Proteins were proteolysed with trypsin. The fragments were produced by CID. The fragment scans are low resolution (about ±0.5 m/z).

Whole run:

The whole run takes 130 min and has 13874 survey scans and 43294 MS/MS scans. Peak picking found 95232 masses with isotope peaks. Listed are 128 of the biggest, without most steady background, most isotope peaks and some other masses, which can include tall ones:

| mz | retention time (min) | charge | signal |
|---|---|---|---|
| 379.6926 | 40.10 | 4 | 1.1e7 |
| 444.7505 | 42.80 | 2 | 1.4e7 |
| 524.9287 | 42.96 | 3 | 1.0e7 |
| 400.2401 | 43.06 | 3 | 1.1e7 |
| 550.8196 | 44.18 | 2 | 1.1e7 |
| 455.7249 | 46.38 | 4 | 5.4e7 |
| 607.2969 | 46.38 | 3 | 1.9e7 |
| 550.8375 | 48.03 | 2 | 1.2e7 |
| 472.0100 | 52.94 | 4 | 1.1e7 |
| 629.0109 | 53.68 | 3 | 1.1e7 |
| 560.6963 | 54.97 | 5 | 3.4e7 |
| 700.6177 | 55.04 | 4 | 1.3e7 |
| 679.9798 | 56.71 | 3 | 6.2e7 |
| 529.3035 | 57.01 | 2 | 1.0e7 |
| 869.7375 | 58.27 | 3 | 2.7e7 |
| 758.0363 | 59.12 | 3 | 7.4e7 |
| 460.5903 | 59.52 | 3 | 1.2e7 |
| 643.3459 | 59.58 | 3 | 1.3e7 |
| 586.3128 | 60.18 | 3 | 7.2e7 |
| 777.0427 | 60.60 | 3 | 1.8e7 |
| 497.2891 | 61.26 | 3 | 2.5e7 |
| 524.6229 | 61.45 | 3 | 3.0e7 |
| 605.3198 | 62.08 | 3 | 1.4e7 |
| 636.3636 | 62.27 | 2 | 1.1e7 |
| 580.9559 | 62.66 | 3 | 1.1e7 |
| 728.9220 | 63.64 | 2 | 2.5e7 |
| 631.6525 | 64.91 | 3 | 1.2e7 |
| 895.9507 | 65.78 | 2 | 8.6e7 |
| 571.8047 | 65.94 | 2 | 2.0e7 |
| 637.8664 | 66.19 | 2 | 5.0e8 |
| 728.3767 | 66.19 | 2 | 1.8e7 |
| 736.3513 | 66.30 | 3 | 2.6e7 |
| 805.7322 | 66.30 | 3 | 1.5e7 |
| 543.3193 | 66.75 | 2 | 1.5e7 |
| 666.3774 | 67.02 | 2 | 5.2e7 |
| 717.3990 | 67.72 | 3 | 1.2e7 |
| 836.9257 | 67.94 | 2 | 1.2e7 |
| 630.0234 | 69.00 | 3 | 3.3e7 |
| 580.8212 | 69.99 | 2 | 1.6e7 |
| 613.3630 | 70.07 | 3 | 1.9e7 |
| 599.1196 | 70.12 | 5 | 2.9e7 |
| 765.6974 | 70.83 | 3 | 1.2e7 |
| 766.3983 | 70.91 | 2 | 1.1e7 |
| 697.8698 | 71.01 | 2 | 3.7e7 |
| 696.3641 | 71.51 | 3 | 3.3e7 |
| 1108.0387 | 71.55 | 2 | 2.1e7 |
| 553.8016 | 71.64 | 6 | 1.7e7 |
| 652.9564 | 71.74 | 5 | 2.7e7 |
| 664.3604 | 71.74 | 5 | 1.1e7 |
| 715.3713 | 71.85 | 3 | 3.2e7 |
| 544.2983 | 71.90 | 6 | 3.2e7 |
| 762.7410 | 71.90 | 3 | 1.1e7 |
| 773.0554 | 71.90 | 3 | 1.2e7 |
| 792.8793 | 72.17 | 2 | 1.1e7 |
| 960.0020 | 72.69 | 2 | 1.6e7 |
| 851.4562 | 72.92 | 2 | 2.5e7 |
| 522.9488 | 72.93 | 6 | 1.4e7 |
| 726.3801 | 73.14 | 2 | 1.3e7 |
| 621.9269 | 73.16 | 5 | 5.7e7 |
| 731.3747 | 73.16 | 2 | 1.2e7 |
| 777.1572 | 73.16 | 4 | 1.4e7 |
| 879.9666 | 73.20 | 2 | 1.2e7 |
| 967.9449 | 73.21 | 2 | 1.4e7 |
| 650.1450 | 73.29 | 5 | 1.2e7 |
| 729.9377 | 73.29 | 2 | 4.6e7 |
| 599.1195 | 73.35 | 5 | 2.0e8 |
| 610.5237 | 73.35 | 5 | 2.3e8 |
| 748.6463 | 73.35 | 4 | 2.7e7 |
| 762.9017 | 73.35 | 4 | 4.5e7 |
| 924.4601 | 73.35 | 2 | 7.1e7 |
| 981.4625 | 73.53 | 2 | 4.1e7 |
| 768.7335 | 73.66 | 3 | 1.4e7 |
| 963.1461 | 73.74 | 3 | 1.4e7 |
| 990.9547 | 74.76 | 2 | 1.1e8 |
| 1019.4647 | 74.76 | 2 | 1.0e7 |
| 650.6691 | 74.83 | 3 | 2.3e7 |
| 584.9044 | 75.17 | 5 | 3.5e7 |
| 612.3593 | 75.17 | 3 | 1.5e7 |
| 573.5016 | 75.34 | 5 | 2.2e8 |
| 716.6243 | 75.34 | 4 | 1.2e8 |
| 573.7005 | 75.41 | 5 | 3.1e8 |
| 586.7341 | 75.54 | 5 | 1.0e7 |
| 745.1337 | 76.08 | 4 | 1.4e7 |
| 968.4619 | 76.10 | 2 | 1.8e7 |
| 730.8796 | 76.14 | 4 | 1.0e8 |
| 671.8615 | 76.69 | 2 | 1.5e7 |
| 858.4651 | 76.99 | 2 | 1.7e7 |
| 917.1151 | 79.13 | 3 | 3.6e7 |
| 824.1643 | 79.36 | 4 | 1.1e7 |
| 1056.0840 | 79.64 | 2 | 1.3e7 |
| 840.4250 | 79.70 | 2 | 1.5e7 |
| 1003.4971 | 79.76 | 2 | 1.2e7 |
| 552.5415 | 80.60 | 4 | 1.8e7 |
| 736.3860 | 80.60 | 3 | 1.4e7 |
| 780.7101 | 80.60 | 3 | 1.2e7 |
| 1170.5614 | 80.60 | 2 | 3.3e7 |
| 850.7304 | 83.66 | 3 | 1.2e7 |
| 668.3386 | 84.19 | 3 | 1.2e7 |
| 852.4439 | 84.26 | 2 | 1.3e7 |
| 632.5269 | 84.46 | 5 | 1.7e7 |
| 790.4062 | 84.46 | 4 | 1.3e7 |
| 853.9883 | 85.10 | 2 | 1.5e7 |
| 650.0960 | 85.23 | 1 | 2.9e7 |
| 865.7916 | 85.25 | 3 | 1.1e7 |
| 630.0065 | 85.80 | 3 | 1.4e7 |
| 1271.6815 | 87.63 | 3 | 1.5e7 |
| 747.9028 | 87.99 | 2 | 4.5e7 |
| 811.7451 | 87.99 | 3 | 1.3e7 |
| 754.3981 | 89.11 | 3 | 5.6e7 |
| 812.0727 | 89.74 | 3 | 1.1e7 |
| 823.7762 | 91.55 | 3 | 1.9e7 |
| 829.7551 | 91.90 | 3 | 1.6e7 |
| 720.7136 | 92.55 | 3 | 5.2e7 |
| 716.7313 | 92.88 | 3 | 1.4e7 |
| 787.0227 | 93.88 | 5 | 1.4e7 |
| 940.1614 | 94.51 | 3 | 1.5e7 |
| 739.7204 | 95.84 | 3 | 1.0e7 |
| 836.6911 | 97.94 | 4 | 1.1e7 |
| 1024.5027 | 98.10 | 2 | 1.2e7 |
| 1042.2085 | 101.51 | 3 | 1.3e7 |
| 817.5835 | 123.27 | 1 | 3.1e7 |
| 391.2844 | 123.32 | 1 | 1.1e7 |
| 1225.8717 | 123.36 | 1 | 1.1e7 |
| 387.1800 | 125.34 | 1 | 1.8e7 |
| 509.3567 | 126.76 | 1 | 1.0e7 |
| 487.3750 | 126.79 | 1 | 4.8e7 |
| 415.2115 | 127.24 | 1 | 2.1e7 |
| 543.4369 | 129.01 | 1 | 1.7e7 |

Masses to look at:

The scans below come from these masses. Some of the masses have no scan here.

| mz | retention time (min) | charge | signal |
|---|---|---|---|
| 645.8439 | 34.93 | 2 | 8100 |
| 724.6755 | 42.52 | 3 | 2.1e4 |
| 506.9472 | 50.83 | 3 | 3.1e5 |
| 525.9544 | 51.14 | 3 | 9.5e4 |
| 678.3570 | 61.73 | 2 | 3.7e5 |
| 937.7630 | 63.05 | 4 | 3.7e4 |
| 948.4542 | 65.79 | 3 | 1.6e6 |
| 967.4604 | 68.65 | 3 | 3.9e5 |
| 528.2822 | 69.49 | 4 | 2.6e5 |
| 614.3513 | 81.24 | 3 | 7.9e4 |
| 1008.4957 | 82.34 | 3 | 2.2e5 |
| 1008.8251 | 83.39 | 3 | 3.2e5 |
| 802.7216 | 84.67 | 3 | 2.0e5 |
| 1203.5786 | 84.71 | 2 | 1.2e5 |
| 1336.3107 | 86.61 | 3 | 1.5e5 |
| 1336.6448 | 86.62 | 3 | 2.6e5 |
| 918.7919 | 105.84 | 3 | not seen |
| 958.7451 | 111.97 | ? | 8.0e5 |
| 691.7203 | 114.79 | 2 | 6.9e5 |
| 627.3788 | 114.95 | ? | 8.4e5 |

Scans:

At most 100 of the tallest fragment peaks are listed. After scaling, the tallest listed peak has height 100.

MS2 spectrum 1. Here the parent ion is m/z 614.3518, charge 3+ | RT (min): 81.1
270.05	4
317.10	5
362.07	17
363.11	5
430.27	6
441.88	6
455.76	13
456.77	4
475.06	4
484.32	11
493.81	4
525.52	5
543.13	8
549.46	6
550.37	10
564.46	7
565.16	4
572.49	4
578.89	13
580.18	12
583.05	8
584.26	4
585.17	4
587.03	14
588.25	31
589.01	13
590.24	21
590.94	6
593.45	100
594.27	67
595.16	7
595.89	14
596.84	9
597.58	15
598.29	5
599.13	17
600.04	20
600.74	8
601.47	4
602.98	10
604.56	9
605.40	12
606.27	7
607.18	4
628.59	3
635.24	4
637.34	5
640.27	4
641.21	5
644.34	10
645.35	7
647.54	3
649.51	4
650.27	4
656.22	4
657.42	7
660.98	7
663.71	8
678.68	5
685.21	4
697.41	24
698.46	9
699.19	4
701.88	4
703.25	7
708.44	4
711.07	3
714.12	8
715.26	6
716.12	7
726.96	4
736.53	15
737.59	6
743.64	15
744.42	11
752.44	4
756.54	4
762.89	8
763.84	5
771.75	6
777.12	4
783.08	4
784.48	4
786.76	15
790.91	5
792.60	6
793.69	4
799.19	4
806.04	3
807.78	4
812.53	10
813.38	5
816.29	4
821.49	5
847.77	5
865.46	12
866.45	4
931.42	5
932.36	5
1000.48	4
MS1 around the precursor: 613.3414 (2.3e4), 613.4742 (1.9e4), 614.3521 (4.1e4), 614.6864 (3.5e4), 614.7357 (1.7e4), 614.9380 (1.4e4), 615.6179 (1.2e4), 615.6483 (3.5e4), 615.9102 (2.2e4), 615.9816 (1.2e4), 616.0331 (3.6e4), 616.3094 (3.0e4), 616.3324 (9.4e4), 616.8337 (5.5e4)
Matched peaks:
* 430.27 = y4
* 644.34 = y6
* 743.64 = y7
* 786.76 = y16^2+
* 455.76 = b9^2+
* 484.32 = b10^2+
* 812.53 = b16^2+
Putative peptide: [+57.0215]-VLVC[+57.0215]GAGPVGMVTLLVAK (prob. 0.30)

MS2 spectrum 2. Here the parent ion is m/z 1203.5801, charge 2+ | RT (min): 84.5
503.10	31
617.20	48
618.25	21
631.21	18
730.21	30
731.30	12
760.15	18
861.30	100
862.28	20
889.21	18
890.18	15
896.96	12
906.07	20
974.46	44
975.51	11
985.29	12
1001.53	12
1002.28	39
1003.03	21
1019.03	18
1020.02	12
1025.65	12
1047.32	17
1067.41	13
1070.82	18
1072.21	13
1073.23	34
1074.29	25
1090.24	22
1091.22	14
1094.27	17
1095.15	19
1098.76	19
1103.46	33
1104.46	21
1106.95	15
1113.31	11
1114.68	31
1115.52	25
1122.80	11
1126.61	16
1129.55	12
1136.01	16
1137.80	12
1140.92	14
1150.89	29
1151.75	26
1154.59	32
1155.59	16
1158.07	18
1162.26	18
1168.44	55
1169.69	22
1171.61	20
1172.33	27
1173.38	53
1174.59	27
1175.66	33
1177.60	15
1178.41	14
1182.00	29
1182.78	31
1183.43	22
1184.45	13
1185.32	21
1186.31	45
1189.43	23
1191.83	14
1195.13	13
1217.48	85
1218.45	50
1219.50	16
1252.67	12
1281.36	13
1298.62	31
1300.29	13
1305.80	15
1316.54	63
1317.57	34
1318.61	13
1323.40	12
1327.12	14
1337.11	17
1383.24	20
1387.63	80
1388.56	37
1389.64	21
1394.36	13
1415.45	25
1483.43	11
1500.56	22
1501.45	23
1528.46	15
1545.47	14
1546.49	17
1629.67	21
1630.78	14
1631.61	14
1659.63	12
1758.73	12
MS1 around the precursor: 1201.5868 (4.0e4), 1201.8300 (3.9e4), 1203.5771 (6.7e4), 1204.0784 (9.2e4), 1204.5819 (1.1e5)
Matched peaks:
* 503.10 = y4
* 617.20 = y5
* 730.21 = y6
* 861.30 = y7
* 974.46 = y8
* 1103.46 = y9
* 1217.48 = y10
* 1316.54 = y11
* 1387.63 = y12
* 1500.56 = y13
* 1629.67 = y14
* 1758.73 = y15
* 1090.24 = b9
* 1189.43 = b10
* 631.21 = b5-17
* 760.15 = b6-17
* 889.21 = b7-17
* 1002.28 = b8-17
* 1073.23 = b9-17
* 1415.45 = b12-17
* 1659.63 = b14-17
* 618.25 = y5 iso1
* 731.30 = y6 iso1
* 862.28 = y7 iso1
* 975.51 = y8 iso1
* 1074.29 = b9-17 iso1
* 1091.22 = b9 iso1
* 1104.46 = y9 iso1
* 1218.45 = y10 iso1
* 1317.57 = y11 iso1
* 1388.56 = y12 iso1
* 1501.45 = y13 iso1
* 1630.78 = y14 iso1
Putative peptide: QQDFEEELAVNEIMLNNLEK (prob. 0.99)

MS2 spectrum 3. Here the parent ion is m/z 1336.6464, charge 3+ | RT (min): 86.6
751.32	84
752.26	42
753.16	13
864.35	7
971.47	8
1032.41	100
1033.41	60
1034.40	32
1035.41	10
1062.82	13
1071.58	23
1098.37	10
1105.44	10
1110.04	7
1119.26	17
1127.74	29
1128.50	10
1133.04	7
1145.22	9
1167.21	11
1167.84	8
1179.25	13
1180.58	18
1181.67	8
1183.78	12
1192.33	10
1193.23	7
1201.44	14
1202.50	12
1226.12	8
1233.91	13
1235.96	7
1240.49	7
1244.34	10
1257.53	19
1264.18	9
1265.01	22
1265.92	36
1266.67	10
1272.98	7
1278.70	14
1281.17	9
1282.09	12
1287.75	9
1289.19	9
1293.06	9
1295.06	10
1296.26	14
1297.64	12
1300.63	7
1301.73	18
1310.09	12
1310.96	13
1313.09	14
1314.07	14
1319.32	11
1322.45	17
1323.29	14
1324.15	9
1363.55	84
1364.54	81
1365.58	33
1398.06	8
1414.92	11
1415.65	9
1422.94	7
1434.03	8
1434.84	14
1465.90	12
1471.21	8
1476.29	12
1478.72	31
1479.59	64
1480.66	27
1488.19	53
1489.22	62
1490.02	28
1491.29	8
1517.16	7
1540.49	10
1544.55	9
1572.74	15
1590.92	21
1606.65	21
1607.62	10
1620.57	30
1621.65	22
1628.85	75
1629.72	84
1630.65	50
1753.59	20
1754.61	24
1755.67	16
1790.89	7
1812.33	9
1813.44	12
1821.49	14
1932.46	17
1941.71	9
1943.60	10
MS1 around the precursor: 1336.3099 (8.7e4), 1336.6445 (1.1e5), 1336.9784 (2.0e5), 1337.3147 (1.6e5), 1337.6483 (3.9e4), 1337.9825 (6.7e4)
Matched peaks:
* 751.32 = y7
* 864.35 = y8
* 1032.41 = y10
* 1266.67 = y12
* 1363.55 = y13
* 1478.72 = y14
* 1606.65 = y15
* 1098.37 = y21^2+
* 1434.03 = y26^2+
* 1941.71 = b15
* 971.47 = b15^2+
* 1127.74 = b19^2+
* 1201.44 = b20^2+
* 1265.01 = b21^2+
* 1322.45 = b22^2+
* 1488.19 = b25^2+
* 1628.85 = b28^2+
* 752.26 = y7 iso1
* 1364.54 = y13 iso1
* 1607.62 = y15 iso1
Putative peptide: YLNQDYETLRNEC[+57.0215]LEAGALFQDPSFPALPSSLGYK as its M+1 isotope (prob. 0.90)

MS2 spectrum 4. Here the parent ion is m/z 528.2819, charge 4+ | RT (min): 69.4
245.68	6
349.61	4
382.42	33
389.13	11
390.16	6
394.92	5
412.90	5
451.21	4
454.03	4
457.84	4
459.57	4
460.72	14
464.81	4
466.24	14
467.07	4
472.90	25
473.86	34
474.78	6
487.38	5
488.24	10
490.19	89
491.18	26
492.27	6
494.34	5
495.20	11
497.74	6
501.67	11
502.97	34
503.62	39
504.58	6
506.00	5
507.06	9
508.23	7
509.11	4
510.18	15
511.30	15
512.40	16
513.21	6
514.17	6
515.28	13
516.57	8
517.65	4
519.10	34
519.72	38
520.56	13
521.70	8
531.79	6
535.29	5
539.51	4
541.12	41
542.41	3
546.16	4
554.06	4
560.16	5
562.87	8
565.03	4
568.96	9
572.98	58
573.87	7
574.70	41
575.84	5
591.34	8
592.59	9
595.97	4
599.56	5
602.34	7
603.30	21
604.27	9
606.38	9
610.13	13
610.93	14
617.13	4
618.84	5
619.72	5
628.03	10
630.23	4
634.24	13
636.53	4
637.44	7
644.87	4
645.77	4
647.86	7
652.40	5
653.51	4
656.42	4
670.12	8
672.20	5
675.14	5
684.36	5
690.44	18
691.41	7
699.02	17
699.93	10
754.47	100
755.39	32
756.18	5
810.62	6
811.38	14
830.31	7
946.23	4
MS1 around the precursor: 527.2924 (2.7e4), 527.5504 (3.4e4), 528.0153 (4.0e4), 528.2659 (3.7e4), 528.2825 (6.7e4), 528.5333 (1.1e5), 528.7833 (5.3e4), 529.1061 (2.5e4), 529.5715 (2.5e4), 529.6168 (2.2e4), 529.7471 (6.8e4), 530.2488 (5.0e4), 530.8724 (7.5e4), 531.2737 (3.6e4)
Matched peaks:
* 389.13 = y3
* 490.19 = y4
* 603.30 = y5
* 510.18 = y8^2+
* 690.44 = b11^2+
* 460.72 = b11^3+
* 754.47 = b12^2+
* 503.62 = b12^3+
* 541.12 = b13^3+
* 574.70 = b14^3+
* 811.38 = b13^2+ or a7
* 491.18 = y4 iso1
* 604.27 = y5 iso1
Putative peptide: DLRDLLLHDQC[+57.0215]QITTLR (prob. 0.90)

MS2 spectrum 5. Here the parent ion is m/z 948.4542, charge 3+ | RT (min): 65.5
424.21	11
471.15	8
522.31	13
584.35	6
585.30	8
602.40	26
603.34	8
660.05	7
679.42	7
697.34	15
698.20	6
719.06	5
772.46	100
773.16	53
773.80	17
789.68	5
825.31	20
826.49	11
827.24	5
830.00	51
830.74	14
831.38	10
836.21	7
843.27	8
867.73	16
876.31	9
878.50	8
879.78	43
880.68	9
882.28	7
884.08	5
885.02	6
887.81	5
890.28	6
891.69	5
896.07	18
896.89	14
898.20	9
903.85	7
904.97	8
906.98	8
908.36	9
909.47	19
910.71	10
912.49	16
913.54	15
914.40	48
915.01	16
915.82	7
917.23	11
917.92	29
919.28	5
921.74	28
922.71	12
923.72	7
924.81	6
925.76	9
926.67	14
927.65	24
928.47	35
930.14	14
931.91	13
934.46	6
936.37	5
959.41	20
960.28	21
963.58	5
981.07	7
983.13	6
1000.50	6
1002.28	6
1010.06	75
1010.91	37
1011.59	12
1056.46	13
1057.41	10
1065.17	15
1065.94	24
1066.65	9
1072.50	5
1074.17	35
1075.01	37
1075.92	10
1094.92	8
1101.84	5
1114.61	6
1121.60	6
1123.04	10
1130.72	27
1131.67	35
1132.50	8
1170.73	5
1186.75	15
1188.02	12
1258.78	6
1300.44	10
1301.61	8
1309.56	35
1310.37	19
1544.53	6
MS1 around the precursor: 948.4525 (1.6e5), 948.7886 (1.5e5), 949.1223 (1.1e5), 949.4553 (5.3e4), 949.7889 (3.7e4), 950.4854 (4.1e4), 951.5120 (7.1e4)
Matched peaks:
* 424.21 = y7^2+
* 522.31 = y9^2+
* 602.40 = y10^2+
* 660.05 = y11^2+
* 772.46 = y13^2+
* 830.00 = y14^2+
* 879.78 = y15^2+
* 959.41 = y16^2+
* 1010.06 = y17^2+
* 1074.17 = y18^2+
* 1130.72 = y19^2+
* 1309.56 = y22^2+
* 471.15 = b4
* 584.35 = b5
* 697.34 = b6
* 825.31 = b7
* 926.67 = b8
* 928.47 = y8-18
* 679.42 = b6-18
* 909.47 = b8-17
* 698.20 = b6 iso1
* 826.49 = b7 iso1
Putative peptide: ILDELLQTC[+57.0215]VDPQDC[+57.0215]PVC[+57.0215]EVAGRR (prob. 0.99)

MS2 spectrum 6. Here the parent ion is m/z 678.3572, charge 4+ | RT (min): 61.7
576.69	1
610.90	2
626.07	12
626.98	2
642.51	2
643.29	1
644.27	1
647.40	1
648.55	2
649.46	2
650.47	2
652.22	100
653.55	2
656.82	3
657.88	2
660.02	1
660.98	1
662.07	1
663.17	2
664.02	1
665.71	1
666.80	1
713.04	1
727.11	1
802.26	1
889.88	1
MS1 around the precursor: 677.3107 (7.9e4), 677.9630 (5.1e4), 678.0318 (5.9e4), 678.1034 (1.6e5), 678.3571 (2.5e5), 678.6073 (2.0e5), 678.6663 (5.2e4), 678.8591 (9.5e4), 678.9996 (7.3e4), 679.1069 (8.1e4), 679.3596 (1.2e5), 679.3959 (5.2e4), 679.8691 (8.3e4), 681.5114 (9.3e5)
Matched peaks: none
Putative peptide: no confident match

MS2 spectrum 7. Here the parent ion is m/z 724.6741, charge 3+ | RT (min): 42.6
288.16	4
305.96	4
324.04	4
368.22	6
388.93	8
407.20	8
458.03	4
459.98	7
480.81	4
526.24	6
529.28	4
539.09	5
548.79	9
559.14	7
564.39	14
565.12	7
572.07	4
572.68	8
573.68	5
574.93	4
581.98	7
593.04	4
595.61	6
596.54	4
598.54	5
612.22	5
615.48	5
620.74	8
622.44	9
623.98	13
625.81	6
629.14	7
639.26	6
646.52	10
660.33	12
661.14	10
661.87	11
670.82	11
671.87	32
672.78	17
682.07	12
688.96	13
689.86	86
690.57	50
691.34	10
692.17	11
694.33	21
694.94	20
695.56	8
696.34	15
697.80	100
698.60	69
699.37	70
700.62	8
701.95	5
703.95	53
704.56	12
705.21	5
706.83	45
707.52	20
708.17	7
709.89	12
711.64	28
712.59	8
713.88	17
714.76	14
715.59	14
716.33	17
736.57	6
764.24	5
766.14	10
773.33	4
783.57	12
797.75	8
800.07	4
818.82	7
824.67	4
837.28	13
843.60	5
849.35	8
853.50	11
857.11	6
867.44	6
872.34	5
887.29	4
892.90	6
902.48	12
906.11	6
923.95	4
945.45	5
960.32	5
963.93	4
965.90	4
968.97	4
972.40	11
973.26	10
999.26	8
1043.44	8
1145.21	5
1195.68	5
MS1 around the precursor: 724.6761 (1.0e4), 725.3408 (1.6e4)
Matched peaks:
* 660.33 = y10^2+
* 368.22 = b2
* 639.26 = b4
* 853.50 = b6
* 548.79 = b8^2+
Putative peptide: [+57.0215]-YFDRVDENNPEYLRER (prob. 0.35)

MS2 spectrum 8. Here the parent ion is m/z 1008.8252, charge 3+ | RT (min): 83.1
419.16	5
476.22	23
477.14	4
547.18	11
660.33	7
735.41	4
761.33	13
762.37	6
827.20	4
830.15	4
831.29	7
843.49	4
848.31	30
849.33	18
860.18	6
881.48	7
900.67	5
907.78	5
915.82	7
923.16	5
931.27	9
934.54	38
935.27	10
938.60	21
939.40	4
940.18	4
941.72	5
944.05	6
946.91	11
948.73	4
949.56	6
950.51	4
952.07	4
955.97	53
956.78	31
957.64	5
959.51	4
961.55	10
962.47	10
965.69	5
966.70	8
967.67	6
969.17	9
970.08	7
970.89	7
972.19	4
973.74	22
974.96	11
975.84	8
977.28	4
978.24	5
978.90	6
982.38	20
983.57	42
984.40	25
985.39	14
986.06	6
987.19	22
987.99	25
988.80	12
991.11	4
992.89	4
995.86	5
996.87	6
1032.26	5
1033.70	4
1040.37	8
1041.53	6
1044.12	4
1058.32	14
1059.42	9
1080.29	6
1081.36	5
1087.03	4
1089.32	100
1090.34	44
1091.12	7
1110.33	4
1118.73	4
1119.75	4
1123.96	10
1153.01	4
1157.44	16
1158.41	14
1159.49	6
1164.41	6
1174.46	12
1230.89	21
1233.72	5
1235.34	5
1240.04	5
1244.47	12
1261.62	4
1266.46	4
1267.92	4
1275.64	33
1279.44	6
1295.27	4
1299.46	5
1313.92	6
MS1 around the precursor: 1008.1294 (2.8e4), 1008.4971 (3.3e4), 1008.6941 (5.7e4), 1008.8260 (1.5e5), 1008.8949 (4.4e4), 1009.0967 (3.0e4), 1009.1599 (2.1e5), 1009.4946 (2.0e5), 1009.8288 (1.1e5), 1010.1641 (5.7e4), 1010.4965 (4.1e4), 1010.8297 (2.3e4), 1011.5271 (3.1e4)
Matched peaks:
* 419.16 = y3
* 476.22 = y4
* 547.18 = y5
* 660.33 = y6
* 761.33 = y7
* 961.55 = y9
* 934.54 = y17^2+
* 983.57 = y18^2+
* 1089.32 = y20^2+
* 1058.32 = b9
* 1157.44 = b10
* 831.29 = b7-17
* 987.99 = b17-18^2+
* 848.31 = b7 or y15^2+
* 477.14 = y4 iso1
* 762.37 = y7 iso1
* 1059.42 = b9 iso1
* 1158.41 = b10 iso1
Putative peptide: IFEC[+57.0215]QGLPIVN[+0.9840]GQC[+57.0215]DPYATVTLAGPFR (prob. 0.80); or IFEC[+57.0215]QGLPIVNGQ[+0.9840]C[+57.0215]DPYATVTLAGPFR (prob. 0.15)
The fragments leave the site open.

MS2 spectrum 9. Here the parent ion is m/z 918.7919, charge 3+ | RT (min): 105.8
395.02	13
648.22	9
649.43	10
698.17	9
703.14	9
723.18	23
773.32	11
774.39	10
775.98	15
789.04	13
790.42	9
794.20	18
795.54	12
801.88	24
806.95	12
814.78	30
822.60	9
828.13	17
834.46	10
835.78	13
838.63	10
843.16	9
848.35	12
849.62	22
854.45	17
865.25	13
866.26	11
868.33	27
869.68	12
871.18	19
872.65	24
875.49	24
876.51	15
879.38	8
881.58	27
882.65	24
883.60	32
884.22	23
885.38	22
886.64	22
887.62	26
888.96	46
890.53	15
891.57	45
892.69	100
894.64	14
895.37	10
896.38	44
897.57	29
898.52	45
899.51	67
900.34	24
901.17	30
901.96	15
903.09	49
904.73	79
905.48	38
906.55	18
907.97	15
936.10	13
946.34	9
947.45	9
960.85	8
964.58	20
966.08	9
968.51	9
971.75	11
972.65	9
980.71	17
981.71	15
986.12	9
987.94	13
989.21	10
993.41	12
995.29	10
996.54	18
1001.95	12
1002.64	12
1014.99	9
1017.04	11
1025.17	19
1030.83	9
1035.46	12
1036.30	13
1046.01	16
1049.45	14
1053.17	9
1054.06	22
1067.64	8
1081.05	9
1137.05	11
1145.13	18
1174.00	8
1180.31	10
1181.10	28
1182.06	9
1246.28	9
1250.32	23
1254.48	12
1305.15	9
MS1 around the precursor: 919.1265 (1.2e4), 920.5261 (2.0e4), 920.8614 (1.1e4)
Matched peaks:
* 993.41 = y9
* 896.38 = y16^2+
* 1054.06 = y19^2+
* 648.22 = b5
* 964.58 = b8
* 881.58 = b15^2+
* 1081.05 = b19^2+
* 1145.13 = b20^2+
* 848.35 = b7-17 or y8-17
* 865.25 = b7 or y8
Putative peptide: IC[+57.0215]FNIGC[+57.0215]VNTILENLQAAEQAFTK (prob. 0.90)

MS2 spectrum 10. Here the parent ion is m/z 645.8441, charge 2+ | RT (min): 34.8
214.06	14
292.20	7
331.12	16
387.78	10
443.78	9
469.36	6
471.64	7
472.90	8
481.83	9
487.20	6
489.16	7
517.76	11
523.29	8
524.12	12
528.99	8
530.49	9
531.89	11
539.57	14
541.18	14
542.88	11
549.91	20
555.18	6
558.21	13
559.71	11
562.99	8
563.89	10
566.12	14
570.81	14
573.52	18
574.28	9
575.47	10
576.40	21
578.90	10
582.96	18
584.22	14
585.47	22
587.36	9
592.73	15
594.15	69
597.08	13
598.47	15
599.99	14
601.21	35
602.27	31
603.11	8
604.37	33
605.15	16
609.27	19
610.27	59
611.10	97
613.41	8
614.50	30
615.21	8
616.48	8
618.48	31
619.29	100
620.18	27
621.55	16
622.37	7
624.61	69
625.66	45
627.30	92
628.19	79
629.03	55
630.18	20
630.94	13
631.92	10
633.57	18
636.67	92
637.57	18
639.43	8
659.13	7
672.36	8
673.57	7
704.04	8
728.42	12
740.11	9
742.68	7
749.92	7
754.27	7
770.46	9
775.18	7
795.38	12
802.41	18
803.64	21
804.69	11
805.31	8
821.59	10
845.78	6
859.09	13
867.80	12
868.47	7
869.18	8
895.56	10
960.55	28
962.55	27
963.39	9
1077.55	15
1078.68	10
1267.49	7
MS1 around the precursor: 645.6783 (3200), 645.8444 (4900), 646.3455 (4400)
Matched peaks:
* 331.12 = y3
* 487.20 = y4
* 558.21 = y5
* 962.55 = y9
* 481.83 = y9^2+
* 1077.55 = y10
* 539.57 = y10^2+
* 214.06 = b2
* 960.55 = b9
* 469.36 = y4-18
* 636.67 = p-18^2+
* 963.39 = y9 iso1
* 1078.68 = y10 iso1
Putative peptide: [+57.0215]-GVDGSFLARPSK (prob. 0.60)

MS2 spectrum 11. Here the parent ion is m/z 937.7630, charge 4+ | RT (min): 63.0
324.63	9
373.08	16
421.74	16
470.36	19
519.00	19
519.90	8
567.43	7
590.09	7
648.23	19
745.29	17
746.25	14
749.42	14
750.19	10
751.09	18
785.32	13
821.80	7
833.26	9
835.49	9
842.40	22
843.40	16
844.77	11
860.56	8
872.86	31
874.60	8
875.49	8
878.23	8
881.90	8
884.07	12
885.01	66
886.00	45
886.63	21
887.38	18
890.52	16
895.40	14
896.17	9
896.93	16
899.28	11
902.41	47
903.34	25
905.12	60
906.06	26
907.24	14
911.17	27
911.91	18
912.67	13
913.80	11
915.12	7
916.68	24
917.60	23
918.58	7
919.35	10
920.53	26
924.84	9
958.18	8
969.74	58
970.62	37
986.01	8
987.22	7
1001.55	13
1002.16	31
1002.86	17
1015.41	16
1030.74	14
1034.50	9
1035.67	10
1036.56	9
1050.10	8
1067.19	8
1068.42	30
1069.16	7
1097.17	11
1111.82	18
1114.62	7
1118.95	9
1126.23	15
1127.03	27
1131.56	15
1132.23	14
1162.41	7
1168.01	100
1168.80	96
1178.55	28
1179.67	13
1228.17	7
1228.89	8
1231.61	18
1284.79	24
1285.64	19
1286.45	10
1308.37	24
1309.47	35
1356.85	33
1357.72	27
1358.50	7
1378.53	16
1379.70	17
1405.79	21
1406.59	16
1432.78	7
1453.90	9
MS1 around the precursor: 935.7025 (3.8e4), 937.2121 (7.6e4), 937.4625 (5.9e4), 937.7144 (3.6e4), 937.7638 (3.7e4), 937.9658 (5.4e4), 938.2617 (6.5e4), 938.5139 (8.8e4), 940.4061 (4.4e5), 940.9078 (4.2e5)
Matched peaks:
* 1114.62 = y9
* 1126.23 = y20^2+
* 1231.61 = y22^2+
* 1308.37 = y24^2+
* 872.86 = y24^3+
* 1356.85 = y25^2+
* 905.12 = y25^3+
* 1453.90 = y27^2+
* 969.74 = y27^3+
* 1002.16 = y28^3+
* 1034.50 = y29^3+
* 1131.56 = y32^3+
* 648.23 = b6
* 842.40 = b8
* 421.74 = b8^2+
* 470.36 = b9^2+
* 519.00 = b10^2+
* 567.43 = b11^2+
* 749.42 = b15^2+
Putative peptide: RLSPPPPPPPPPGPLPTFAPVINAEPQRPLEQESK (prob. 0.90)

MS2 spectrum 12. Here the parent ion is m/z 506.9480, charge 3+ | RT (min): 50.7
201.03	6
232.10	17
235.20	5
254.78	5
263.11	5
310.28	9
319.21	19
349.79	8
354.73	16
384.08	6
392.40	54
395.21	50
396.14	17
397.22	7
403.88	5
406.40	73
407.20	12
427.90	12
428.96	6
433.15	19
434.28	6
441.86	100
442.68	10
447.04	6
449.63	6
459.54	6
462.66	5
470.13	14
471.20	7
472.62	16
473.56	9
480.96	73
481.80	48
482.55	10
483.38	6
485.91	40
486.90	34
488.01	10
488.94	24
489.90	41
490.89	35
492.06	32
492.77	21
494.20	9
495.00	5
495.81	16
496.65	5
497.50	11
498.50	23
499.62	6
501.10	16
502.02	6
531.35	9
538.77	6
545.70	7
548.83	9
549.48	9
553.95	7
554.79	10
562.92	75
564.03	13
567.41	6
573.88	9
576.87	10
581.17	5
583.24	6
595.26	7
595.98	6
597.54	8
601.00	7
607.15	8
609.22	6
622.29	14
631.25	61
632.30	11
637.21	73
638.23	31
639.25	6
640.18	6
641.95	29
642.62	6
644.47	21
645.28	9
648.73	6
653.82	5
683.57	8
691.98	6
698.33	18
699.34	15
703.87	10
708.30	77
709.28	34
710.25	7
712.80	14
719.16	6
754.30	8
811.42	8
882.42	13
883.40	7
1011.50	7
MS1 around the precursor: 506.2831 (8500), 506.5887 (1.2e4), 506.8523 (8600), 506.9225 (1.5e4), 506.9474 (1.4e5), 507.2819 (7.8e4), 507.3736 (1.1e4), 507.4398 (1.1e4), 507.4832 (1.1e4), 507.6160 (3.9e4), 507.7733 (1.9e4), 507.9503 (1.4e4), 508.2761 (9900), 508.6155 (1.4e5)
Matched peaks:
* 232.10 = y2
* 395.21 = y3
* 637.21 = y5
* 319.21 = y5^2+
* 708.30 = y6
* 354.73 = y6^2+
* 631.25 = y11^2+
* 470.13 = b4
* 698.33 = b6
* 349.79 = b6^2+
* 811.42 = b7
* 406.40 = b7^2+
* 882.42 = b8
* 441.86 = b8^2+
* 1011.50 = b9
* 562.92 = b10^2+
* 644.47 = b11^2+
* 501.10 = p-18^3+
* 396.14 = y3 iso1
* 638.23 = y5 iso1
* 709.28 = y6 iso1
* 883.40 = b8 iso1
Putative peptide: KELVNNLAEIYGR (prob. 0.99)

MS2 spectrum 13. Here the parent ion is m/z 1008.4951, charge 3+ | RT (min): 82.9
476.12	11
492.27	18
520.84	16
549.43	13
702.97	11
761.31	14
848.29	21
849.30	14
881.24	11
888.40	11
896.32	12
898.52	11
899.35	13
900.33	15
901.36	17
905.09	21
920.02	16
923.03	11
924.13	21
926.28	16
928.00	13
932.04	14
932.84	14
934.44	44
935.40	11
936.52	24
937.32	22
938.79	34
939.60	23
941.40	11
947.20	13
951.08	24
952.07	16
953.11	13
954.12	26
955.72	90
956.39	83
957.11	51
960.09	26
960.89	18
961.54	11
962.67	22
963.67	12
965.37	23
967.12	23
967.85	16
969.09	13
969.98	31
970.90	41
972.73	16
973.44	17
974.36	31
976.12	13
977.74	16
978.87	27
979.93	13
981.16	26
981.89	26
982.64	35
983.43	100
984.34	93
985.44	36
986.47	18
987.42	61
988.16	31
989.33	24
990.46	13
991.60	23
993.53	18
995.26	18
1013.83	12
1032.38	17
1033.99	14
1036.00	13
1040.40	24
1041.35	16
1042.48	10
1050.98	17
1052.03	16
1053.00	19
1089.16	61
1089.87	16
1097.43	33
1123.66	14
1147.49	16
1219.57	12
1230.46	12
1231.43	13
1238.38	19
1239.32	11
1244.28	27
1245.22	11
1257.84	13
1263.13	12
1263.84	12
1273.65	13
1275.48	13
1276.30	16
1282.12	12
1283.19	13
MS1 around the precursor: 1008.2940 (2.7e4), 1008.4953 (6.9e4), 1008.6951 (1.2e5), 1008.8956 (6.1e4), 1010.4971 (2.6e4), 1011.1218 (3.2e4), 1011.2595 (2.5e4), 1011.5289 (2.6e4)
Matched peaks:
* 476.12 = y4
* 761.31 = y7
* 961.54 = y9
* 934.44 = y17^2+
* 983.43 = y18^2+
* 987.42 = b17-18^2+
* 848.29 = b7 or y15^2+
Putative peptide: IFEC[+57.0215]QGLPIVNGQC[+57.0215]DPYATVTLAGPFR (prob. 0.90)

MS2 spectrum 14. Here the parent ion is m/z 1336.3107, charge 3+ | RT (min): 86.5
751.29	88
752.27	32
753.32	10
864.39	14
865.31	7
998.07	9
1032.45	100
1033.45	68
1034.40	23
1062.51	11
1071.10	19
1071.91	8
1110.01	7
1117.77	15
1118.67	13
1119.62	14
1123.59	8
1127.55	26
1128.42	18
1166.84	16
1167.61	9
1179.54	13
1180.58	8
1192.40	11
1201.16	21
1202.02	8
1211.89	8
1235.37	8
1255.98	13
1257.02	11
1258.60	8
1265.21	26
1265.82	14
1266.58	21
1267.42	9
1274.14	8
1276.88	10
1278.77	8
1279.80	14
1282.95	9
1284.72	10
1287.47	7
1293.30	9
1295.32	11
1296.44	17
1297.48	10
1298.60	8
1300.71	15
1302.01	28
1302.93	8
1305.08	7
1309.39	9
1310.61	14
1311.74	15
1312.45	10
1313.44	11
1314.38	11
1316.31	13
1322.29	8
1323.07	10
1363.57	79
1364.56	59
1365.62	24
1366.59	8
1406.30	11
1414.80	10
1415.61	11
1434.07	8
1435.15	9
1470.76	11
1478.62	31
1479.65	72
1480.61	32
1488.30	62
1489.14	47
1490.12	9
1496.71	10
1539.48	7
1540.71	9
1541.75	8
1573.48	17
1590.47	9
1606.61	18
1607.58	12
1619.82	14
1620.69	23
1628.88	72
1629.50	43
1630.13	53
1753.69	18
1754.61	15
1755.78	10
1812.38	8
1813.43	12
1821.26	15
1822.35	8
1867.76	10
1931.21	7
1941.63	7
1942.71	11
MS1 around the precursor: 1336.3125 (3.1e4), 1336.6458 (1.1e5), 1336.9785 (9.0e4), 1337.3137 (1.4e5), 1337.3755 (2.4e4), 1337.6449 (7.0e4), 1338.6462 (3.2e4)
Matched peaks:
* 751.29 = y7
* 864.39 = y8
* 1032.45 = y10
* 1179.54 = y11
* 1266.58 = y12
* 1363.57 = y13
* 1478.62 = y14
* 1606.61 = y15
* 1753.69 = y16
* 998.07 = y19^2+
* 1434.07 = y26^2+
* 1296.44 = b10
* 1539.48 = b12
* 1941.63 = b15
* 1127.55 = b19^2+
* 1201.16 = b20^2+
* 1265.21 = b21^2+
* 1414.80 = b24^2+
* 1488.30 = b25^2+
* 1628.88 = b28^2+
* 1821.26 = b32^2+
* 1931.21 = b34^2+
* 1255.98 = b21-18^2+
* 1313.44 = b22-18^2+
* 1619.82 = b28-18^2+
* 1071.10 = b18^2+ or y29^3+
* 752.27 = y7 iso1
* 865.31 = y8 iso1
* 1180.58 = y11 iso1
* 1267.42 = y12 iso1
* 1297.48 = b10 iso1
* 1364.56 = y13 iso1
* 1607.58 = y15 iso1
* 1754.61 = y16 iso1
* 1942.71 = b15 iso1
Putative peptide: YLNQDYETLRNEC[+57.0215]LEAGALFQDPSFPALPSSLGYK (prob. 0.99)

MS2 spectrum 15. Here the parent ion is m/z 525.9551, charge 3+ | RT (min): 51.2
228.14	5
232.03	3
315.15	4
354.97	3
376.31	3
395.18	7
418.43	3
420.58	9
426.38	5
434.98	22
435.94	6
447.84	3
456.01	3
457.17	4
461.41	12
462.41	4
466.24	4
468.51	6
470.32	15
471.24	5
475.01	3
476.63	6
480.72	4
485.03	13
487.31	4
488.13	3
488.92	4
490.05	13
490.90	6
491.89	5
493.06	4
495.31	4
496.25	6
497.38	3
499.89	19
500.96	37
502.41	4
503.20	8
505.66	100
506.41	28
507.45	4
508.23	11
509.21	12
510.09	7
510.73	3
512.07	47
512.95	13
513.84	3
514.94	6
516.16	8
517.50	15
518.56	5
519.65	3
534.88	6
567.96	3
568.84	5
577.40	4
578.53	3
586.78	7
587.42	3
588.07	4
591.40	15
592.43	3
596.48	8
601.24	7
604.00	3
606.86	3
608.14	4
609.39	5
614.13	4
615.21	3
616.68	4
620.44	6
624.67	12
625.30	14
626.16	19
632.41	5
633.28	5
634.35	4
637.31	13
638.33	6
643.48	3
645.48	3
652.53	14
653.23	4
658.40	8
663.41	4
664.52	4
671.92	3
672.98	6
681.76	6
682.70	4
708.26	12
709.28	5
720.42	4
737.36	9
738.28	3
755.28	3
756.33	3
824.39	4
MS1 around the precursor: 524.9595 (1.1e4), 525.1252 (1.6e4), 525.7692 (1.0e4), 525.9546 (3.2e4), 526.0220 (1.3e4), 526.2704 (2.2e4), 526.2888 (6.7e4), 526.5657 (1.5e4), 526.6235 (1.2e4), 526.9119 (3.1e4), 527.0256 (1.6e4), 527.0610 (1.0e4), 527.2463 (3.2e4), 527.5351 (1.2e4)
Compared with scan 12, the neutral mass is about 57.02 Da heavier. Recurring here: scan 12's y2, y3, y5 and y6. Shifted by that mass, divided by the ion's charge: that scan's b6 to 755.28, b7^2+ to 434.98, b8^2+ to 470.32, b10^2+ to 591.40.
Matched peaks:
* 232.03 = y2
* 395.18 = y3
* 508.23 = y4
* 637.31 = y5
* 708.26 = y6
* 315.15 = b2
* 755.28 = b6
* 434.98 = b7^2+
* 470.32 = b8^2+
* 591.40 = b10^2+
* 509.21 = b4-18
* 737.36 = b6-18
* 461.41 = b8-18^2+
* 638.33 = y5 iso1
* 709.28 = y6 iso1
* 738.28 = b6-18 iso1
Putative peptide: [+57.0215]-KELVNNLAEIYGR (prob. 0.50); or KE[+57.0215]LVNNLAEIYGR (prob. 0.05)
The fragments leave the site open.

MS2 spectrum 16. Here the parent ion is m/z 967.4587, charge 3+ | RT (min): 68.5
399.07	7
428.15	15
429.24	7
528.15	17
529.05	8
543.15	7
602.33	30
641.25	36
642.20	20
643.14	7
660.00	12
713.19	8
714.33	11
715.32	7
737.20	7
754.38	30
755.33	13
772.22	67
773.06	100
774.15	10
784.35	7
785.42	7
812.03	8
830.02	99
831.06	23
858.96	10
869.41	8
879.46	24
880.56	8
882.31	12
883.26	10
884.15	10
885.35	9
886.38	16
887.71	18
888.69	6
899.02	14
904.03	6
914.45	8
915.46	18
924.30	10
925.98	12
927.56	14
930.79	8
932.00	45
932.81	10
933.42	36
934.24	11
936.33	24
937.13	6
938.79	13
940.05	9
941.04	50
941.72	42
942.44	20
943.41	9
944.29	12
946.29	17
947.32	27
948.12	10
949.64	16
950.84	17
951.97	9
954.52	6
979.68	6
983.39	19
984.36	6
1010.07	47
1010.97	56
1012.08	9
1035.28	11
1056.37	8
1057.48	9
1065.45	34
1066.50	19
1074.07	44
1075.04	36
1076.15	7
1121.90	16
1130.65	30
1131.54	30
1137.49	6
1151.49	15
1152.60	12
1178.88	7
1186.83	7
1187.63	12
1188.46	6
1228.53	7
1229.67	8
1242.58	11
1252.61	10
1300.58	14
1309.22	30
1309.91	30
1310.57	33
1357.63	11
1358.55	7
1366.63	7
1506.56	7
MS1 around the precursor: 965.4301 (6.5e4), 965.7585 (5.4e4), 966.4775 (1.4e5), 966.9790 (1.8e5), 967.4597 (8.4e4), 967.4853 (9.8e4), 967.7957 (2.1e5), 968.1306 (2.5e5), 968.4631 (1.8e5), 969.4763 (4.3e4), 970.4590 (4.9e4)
Compared with scan 5, the neutral mass is about 57.01 Da heavier. Shared peaks include scan 5's y11^2+, y13^2+, y14^2+, y15^2+, y17^2+, y18^2+, y19^2+ and y22^2+. Moved by the same mass: scan 5's b4 to 528.15, b5 to 641.25, b6 to 754.38, b7 to 882.31, b8 to 983.39.
Matched peaks:
* 946.29 = y8
* 602.33 = y10^2+
* 660.00 = y11^2+
* 772.22 = y13^2+
* 830.02 = y14^2+
* 879.46 = y15^2+
* 1010.07 = y17^2+
* 1074.07 = y18^2+
* 1130.65 = y19^2+
* 1309.22 = y22^2+
* 399.07 = b3
* 528.15 = b4
* 641.25 = b5
* 754.38 = b6
* 882.31 = b7
* 983.39 = b8
* 1242.58 = b10
* 1357.63 = b11
* 529.05 = b4 iso1
* 755.33 = b6 iso1
* 984.36 = b8 iso1
* 1358.55 = b11 iso1
Putative peptide: [+57.0215]-ILDELLQTC[+57.0215]VDPQDC[+57.0215]PVC[+57.0215]EVAGRR (prob. 0.75)

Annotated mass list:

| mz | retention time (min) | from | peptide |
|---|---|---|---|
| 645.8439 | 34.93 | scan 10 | [+57.0215]-GVDGSFLARPSK (uncertain) |
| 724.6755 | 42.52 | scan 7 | [+57.0215]-YFDRVDENNPEYLRER (only a guess) |
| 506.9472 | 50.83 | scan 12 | KELVNNLAEIYGR |
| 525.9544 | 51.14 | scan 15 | [+57.0215]-KELVNNLAEIYGR (uncertain) |
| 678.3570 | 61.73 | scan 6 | not assigned |
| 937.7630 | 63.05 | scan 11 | RLSPPPPPPPPPGPLPTFAPVINAEPQRPLEQESK |
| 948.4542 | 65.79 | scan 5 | ILDELLQTC[+57.0215]VDPQDC[+57.0215]PVC[+57.0215]EVAGRR |
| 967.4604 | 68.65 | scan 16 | [+57.0215]-ILDELLQTC[+57.0215]VDPQDC[+57.0215]PVC[+57.0215]EVAGRR (uncertain) |
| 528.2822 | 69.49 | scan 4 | DLRDLLLHDQC[+57.0215]QITTLR |
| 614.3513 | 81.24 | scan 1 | [+57.0215]-VLVC[+57.0215]GAGPVGMVTLLVAK (only a guess) |
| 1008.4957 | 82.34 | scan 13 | IFEC[+57.0215]QGLPIVNGQC[+57.0215]DPYATVTLAGPFR |
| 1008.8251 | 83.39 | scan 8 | IFEC[+57.0215]QGLPIVN[+0.9840]GQC[+57.0215]DPYATVTLAGPFR (site uncertain) |
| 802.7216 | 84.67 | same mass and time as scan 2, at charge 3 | QQDFEEELAVNEIMLNNLEK |
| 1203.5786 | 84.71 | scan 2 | QQDFEEELAVNEIMLNNLEK |
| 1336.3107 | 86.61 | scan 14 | YLNQDYETLRNEC[+57.0215]LEAGALFQDPSFPALPSSLGYK |
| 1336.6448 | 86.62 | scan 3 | YLNQDYETLRNEC[+57.0215]LEAGALFQDPSFPALPSSLGYK as its M+1 isotope |
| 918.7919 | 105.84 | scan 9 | IC[+57.0215]FNIGC[+57.0215]VNTILENLQAAEQAFTK |
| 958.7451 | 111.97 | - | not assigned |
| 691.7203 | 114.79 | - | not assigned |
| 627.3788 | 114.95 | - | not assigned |